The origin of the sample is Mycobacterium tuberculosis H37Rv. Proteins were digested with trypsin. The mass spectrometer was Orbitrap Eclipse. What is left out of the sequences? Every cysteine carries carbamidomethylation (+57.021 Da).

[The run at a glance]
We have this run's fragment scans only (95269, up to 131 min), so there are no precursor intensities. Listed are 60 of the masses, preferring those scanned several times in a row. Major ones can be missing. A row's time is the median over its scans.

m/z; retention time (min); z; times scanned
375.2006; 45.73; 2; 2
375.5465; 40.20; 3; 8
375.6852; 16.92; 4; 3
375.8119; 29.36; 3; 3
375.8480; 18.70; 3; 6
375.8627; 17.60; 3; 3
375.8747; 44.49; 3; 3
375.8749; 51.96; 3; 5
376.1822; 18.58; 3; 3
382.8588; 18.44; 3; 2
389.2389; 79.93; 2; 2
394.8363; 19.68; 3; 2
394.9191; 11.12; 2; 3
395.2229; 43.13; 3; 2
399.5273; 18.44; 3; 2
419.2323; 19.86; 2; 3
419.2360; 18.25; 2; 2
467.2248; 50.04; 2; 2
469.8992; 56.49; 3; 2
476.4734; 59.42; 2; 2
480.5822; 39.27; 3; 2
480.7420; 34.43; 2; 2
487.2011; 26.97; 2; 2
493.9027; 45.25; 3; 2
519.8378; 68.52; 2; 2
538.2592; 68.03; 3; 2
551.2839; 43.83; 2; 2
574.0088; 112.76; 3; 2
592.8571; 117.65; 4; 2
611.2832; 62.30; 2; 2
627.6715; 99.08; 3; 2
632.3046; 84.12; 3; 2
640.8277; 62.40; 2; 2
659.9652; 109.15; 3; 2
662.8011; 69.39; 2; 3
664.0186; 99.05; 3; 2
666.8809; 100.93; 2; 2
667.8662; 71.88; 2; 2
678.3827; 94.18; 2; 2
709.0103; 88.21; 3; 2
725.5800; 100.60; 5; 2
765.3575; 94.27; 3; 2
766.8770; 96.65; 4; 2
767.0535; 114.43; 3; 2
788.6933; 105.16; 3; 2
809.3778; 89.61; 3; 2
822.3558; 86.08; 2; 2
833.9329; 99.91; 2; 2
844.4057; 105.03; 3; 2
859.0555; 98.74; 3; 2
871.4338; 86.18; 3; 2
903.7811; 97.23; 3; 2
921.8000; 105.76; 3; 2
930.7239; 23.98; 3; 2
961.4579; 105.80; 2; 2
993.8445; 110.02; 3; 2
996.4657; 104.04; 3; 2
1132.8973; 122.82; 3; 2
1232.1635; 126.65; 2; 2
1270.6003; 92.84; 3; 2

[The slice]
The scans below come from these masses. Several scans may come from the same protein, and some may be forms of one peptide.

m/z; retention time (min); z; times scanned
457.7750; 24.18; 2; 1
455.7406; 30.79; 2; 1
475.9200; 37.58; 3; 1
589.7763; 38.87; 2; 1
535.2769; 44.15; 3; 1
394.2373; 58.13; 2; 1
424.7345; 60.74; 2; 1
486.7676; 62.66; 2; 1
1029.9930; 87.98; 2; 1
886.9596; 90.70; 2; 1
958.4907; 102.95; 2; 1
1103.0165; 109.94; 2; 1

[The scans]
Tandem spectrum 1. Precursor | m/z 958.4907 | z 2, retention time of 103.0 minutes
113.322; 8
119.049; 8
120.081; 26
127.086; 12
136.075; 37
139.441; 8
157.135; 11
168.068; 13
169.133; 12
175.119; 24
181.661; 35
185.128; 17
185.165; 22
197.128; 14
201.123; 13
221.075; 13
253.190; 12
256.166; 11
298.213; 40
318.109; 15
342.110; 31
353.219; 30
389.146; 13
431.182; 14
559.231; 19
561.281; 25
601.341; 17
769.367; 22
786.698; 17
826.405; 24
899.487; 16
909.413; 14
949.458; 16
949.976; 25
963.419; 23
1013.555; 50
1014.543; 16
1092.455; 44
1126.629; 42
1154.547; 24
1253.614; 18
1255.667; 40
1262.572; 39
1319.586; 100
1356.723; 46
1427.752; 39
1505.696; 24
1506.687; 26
Proposed sequence: LALISVGGIETADDAWER
Confidence in the match: 0.99
Fragment ions: y12 at 1319.586 | y9 at 1092.455 | b3 at 298.213 | y11 at 1262.572 | y14 iso1 at 1506.687 | precursor-NH3^2 at 949.976 | y4 at 561.281 | y1 at 175.119 | y14 at 1505.696 | y8 at 963.419 | b2 at 185.128 | a2 at 157.135

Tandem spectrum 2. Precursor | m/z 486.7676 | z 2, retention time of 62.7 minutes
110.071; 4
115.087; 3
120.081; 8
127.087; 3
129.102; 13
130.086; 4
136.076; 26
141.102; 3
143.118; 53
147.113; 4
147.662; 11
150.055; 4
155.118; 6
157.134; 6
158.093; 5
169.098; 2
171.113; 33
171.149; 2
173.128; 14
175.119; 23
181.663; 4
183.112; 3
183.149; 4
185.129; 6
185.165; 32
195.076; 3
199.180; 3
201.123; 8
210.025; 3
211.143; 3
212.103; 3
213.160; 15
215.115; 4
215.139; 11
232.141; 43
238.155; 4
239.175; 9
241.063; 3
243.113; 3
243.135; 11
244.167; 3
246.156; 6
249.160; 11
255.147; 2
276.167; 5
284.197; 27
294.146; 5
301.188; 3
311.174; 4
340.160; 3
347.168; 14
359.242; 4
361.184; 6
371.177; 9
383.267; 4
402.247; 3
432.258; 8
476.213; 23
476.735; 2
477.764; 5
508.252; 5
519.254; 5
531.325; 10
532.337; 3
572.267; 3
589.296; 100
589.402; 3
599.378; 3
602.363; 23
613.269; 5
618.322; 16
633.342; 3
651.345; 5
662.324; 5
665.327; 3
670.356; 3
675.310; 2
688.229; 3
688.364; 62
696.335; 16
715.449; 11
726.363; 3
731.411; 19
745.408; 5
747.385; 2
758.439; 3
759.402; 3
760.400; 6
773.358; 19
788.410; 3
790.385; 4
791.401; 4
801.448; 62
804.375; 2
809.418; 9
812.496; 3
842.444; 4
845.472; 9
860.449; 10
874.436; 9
Proposed sequence: CPIAVLSGR
Confidence in the match: 0.90
Fragment ions: y2 at 232.141 | y6 at 602.363 | y1 at 175.119 | y7 at 715.449 | y5 at 531.325 | b3 at 371.177 | y4 at 432.258 | precursor-H2O^2 at 477.764 | y1-NH3 at 158.093 | y2-NH3 at 215.115 | y8 at 812.496
Likely co-fragmented peptide: AVLVLEDGR/2 at m/z 486.28, with b2 at 171.113 | b3 at 284.197 | y3 at 347.168 | b4 at 383.267 | y4 at 476.213 | y5 at 589.296 | y6 at 688.364 | y7 at 801.448

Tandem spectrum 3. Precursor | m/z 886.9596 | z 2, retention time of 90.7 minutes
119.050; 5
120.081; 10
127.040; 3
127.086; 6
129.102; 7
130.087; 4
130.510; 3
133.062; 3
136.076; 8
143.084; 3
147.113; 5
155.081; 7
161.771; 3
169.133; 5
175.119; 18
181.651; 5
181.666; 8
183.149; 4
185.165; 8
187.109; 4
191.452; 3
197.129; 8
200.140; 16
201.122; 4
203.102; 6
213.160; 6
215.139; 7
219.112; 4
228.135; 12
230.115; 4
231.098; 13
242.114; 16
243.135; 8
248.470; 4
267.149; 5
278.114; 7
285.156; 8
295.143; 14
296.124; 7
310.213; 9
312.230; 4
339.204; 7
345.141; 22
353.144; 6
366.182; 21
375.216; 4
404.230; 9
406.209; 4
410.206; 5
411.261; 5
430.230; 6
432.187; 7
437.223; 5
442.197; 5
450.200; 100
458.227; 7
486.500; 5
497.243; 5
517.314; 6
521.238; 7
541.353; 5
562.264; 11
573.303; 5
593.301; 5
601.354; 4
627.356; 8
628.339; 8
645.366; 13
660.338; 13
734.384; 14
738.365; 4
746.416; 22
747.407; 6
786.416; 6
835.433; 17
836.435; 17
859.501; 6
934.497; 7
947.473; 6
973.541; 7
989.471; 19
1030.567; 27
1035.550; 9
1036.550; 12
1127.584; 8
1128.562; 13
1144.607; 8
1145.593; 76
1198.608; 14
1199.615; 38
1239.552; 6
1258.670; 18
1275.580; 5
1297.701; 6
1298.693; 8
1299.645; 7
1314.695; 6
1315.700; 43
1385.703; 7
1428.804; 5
Proposed sequence: TENLGLN[Deamidated]GNLTGALSAAR
Confidence in the match: 0.99
Fragment ions: y12 at 1145.593 | y14 at 1315.700 | y11 at 1030.567 | b3 at 345.141 | y8 at 746.416 | y13 at 1258.670 | y1 at 175.119 | y17^2 at 836.435 | b2 at 231.098 | y7 at 645.366 | b11 at 1128.562 | y4 at 404.230 | y12-H2O at 1127.584 | y7-H2O at 627.356 | b6 at 628.339 | y14-NH3 at 1298.693 | int NLG at 285.156 | b4 at 458.227 | y10 at 973.541 | a2 at 203.102 | y9 at 859.501 | a4 at 430.230 | y14-H2O at 1297.701 | y5 at 517.314 | b5-H2O at 497.243 | y15 at 1428.804 | y12^2 at 573.303 | int TGA at 230.115

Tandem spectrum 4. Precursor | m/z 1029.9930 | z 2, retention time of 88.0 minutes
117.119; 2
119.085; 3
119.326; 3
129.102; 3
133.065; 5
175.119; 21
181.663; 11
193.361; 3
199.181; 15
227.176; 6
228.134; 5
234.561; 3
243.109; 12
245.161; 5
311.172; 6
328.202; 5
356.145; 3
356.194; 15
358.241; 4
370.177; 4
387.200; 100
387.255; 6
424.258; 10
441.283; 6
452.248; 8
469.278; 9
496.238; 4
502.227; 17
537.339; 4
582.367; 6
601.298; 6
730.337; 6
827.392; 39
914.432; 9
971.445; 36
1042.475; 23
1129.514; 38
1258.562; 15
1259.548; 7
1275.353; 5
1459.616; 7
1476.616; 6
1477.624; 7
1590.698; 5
Proposed sequence: no peptide assigned

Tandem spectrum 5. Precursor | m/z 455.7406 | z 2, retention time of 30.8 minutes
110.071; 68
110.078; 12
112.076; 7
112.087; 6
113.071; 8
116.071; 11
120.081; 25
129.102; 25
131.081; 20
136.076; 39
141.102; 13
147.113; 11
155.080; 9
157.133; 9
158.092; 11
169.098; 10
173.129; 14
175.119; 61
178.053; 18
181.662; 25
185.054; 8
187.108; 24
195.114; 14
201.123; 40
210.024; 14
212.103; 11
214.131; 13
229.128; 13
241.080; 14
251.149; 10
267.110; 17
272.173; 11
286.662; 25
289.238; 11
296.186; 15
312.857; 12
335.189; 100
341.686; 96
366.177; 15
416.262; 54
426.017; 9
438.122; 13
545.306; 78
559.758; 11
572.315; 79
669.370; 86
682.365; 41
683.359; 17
Proposed sequence: DIHEGIAR
Confidence in the match: 0.95
Fragment ions: y6^2 at 341.686 | y5 at 545.306 | Imm-H at 110.071 | y1 at 175.119 | y4 at 416.262 | y6 at 682.365 | a2 at 201.123 | b3 at 366.177 | y2-NH3 at 229.128 | y1-NH3 at 158.092 | Imm-R-NH3 at 112.087

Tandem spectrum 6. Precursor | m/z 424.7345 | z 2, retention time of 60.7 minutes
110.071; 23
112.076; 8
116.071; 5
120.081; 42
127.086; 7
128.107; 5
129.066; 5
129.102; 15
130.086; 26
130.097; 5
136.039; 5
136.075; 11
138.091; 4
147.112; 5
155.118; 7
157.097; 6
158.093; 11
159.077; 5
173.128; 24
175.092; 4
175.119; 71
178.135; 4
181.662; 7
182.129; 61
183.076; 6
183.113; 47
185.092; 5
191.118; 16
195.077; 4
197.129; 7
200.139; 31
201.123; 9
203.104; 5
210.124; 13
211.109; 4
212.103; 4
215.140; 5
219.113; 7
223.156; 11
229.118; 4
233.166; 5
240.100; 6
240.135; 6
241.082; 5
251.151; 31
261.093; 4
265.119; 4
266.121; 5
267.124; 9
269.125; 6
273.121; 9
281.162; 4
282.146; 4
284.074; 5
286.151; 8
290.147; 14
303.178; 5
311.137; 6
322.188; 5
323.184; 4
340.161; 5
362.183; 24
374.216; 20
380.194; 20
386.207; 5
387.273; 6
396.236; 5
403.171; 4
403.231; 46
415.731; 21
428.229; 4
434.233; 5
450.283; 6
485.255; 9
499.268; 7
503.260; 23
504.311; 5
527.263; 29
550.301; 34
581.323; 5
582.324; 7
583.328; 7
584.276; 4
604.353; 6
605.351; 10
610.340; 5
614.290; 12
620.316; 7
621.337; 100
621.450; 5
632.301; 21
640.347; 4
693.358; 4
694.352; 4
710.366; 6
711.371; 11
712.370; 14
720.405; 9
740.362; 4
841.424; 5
Proposed sequence: QVAFLDR
Confidence in the match: 0.99
Fragment ions: y5 at 621.337 | y1 at 175.119 | y3 at 403.231 | Imm-F at 120.081 | y4 at 550.301 | a2 at 200.139 | precursor-H2O^2 at 415.731 | y2 at 290.147 | b2-H2O at 210.124 | y1-NH3 at 158.093 | y2-NH3 at 273.121 | y6 at 720.405 | y3-NH3 at 386.207 | b3-H2O at 281.162 | b3-NH3 at 282.146 | b4-H2O at 428.229 | b2-NH3 at 211.109
Likely co-fragmented peptide: HLEFIEEAQR/3 at m/z 424.55, with b2 at 251.151 | y2 at 303.178 | y3 at 374.216 | b3 at 380.194 | y4 at 503.260 | b4 at 527.263 | y5 at 632.301 | b5 at 640.347

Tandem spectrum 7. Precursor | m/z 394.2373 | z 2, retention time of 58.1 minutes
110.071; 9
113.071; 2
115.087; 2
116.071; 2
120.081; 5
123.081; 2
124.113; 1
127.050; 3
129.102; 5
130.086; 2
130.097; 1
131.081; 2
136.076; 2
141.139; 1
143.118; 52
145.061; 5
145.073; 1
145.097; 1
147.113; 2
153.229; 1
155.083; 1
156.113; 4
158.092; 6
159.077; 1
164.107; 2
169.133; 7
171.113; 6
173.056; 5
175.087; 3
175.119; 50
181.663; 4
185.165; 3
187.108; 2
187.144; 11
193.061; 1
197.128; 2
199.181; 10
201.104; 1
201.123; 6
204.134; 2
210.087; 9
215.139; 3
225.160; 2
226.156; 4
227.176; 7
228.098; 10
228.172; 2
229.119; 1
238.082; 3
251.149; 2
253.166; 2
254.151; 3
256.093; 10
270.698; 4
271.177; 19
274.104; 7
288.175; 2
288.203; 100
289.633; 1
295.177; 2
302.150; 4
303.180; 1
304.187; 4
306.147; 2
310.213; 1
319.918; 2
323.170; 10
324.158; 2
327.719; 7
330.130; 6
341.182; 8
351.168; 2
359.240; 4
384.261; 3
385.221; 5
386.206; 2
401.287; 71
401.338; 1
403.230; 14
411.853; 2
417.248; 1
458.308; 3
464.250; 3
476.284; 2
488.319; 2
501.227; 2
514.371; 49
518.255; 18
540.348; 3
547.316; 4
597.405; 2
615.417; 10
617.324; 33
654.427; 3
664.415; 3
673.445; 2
Proposed sequence: DGTLILR
Confidence in the match: 0.99
Fragment ions: y2 at 288.203 | y3 at 401.287 | y1 at 175.119 | y4 at 514.371 | y2-NH3 at 271.177 | int TL-CO at 187.144 | int LI-CO at 199.181 | b3-H2O at 256.093 | y5 at 615.417 | b3 at 274.104 | int LI at 227.176 | y6-H2O^2 at 327.719 | y1-NH3 at 158.092 | b2 at 173.056 | a2 at 145.061 | y6-H2O at 654.427 | y3-NH3 at 384.261 | int TL at 215.139 | int TL-H2O at 197.128 | y5-H2O at 597.405 | int GT-CO at 131.081 | int GT at 159.077

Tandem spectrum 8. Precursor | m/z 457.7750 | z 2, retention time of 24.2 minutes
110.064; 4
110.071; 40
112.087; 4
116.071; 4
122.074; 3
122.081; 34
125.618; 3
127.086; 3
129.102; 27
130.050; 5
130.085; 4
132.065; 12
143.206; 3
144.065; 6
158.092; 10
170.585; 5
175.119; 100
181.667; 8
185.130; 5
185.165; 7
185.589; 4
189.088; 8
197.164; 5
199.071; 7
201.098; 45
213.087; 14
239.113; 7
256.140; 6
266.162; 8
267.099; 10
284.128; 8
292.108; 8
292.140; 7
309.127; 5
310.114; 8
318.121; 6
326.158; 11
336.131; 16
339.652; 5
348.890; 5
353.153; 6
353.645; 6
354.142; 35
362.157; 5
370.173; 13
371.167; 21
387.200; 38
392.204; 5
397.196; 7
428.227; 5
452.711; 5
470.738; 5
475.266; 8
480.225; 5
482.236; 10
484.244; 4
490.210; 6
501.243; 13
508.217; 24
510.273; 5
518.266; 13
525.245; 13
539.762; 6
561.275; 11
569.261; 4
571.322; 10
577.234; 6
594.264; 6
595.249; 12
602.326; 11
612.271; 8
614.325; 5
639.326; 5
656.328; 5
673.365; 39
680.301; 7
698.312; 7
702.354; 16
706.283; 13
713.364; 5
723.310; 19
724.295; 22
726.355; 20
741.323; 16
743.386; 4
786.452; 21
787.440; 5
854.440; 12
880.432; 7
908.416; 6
Proposed sequence: KLAAATPSR
Confidence in the match: 0.98
Fragment ions: y1 at 175.119 | y7 at 673.365 | y8 at 786.452 | y6 at 602.326 | y1-NH3 at 158.092 | y7-NH3 at 656.328 | Imm-R-NH3 at 112.087

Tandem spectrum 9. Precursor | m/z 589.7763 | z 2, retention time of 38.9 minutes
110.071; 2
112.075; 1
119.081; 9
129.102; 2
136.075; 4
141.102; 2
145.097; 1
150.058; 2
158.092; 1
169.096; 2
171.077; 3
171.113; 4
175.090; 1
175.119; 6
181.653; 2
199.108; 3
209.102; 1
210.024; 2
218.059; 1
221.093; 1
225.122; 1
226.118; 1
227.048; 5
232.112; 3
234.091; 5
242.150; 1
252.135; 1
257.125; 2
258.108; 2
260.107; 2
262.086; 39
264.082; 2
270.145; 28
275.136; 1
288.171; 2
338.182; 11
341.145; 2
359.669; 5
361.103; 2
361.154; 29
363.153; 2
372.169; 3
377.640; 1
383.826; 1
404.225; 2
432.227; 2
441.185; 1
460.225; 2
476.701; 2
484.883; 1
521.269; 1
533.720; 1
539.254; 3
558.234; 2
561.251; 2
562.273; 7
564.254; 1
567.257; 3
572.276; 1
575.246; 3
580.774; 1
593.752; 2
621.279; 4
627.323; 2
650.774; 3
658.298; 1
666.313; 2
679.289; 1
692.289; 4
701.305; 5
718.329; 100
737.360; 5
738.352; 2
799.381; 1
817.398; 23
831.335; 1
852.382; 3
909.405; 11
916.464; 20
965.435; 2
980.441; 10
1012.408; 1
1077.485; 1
Proposed sequence: TPAGDAVNDYR
Confidence in the match: 0.99
Fragment ions: b3 at 270.145 | y2 at 338.182 | y8 at 909.405 | y9 at 980.441 | y1 at 175.119 | y6 at 737.360 | a2 at 171.113 | Imm-Y at 136.075 | y10^2 at 539.254 | b2 at 199.108 | y7 at 852.382 | y4 at 567.257 | y5 at 666.313 | int PAGD at 341.145 | b3-H2O at 252.135 | y10 at 1077.485 | int PAG at 226.118 | a3 at 242.150 | precursor-H2O^2 at 580.774 | y1-NH3 at 158.092
Likely co-fragmented peptide: TCVVPGCGATR/2 at m/z 589.28, with b2 at 262.086 | b3 at 361.154 | y4 at 404.225 | b4 at 460.225 | y5 at 564.254 | y6 at 621.279 | y7 at 718.329 | y8 at 817.398 | y9 at 916.464

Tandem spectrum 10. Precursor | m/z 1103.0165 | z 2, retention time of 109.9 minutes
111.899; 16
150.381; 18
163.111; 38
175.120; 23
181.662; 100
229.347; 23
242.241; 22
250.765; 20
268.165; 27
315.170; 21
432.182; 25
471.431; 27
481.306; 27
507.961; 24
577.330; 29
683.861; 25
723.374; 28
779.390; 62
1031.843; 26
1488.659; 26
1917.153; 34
Proposed sequence: no reliable match

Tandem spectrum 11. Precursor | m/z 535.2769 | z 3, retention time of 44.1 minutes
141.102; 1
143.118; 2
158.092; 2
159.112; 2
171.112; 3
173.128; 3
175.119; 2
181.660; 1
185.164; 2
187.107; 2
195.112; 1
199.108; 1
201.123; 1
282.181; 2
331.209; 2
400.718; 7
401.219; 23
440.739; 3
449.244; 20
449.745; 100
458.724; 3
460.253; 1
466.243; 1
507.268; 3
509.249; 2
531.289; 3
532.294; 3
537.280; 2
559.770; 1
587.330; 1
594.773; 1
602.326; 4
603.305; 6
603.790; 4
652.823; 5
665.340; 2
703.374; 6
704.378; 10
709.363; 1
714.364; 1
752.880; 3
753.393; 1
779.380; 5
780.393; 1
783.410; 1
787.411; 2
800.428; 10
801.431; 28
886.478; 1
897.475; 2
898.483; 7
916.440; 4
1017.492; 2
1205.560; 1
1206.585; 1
Proposed sequence: VSIVSTTHNQAGYAR
Confidence in the match: 0.90
Fragment ions: y12^2 at 652.823 | y7 at 779.380 | y8 at 916.440 | y8^2 at 458.724 | y14^2 at 752.880 | y5 at 537.280 | y9 at 1017.492 | y1 at 175.119 | y9^2 at 509.249 | b3-H2O at 282.181 | b2 at 187.107 | y6 at 665.340 | a2 at 159.112 | y1-NH3 at 158.092 | y13^2 at 709.363 | y11 at 1205.560 | y10^2 at 559.770 | y4 at 466.243 | y11-NH3^2 at 594.773
Likely co-fragmented peptide: VAPPTAAEVGR/2 at m/z 534.30, with b2 at 171.112 | y3 at 331.209 | y4 at 460.253 | y5 at 531.289 | y6 at 602.326 | y7 at 703.374 | y8 at 800.428 | y9 at 897.475

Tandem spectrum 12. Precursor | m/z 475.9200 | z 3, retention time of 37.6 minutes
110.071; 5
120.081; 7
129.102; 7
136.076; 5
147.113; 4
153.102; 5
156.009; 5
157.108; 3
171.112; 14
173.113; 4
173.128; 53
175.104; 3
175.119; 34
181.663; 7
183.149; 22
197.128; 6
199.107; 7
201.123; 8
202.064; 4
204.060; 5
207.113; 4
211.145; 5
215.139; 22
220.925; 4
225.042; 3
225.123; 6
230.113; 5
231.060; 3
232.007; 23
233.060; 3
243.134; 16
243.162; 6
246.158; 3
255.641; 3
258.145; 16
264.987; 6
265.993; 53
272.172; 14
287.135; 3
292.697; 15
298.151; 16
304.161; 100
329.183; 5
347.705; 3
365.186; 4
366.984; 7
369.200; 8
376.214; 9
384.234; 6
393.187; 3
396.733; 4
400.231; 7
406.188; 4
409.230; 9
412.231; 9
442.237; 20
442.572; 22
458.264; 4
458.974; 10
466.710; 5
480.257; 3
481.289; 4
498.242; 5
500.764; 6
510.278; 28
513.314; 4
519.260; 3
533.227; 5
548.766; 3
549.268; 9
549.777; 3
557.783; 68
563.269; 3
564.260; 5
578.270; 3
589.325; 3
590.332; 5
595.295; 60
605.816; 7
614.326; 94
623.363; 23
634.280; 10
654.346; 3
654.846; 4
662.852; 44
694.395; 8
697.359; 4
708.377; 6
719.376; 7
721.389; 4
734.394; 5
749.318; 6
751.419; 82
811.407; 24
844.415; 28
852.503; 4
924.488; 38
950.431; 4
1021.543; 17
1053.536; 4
Proposed sequence: TPINRPLTNDER
Confidence in the match: 0.99
Fragment ions: y2 at 304.161 | y10^2 at 614.326 | y9^2 at 557.783 | y11^2 at 662.852 | y1 at 175.119 | y7 at 844.415 | y11^3 iso1 at 442.572 | y11^3 at 442.237 | a2 at 171.112 | y5 at 634.280 | y9-NH3^2 at 549.268 | y10-NH3^2 at 605.816 | b2 at 199.107 | y8^2 at 500.764 | int INR at 384.234 | y4 at 533.227 | int PINR at 481.289 | y1-H2O at 157.108 | y2-NH3 at 287.135
Likely co-fragmented peptide: SLGAITHPR/2 at m/z 476.27, with b2 at 201.123 | b3 at 258.145 | y2 at 272.172 | b4 at 329.183 | y3 at 409.230 | y4 at 510.278 | y5 at 623.363 | y6 at 694.395 | y7 at 751.419

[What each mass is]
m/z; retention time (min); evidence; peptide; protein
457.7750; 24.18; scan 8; KLAAATPSR; Probable sugar transferase (P71795)
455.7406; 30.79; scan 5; DIHEGIAR; pyrD
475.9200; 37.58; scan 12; TPINRPLTNDER; Probable PhiRv1 phage protein (O06611)
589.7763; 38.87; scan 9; TPAGDAVNDYR; pyrD
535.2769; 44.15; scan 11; VSIVSTTHNQAGYAR; Probable sugar transferase (P71795)
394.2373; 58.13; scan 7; DGTLILR; Probable PhiRv1 phage protein (O06611)
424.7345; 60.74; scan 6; QVAFLDR; Probable sugar transferase (P71795)
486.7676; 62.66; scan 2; CPIAVLSGR; otsB
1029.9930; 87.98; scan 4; unknown; -
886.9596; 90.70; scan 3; TENLGLN[Deamidated]GNLTGALSAAR; Probable sugar transferase (P71795)
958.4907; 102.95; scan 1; LALISVGGIETADDAWER; pyrD
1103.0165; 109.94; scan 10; unknown; -

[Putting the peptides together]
- Scans 1, 5 and 9: 3 peptides of Dihydroorotate dehydrogenase (quinone) (pyrD, P9WHL1). These scans cover residues 150-160, 286-303 and 327-334 of its 357 residues.
- Scans 3, 6, 8 and 11: 4 peptides of Probable sugar transferase (Rv1516c, P71795). These scans cover residues 9-23, 72-89, 111-117 and 311-319 of its 336 residues.
- Scans 7 and 12: 2 peptides of Probable PhiRv1 phage protein (Rv1579c, O06611). These scans cover residues 2-13 and 45-51 of its 104 residues.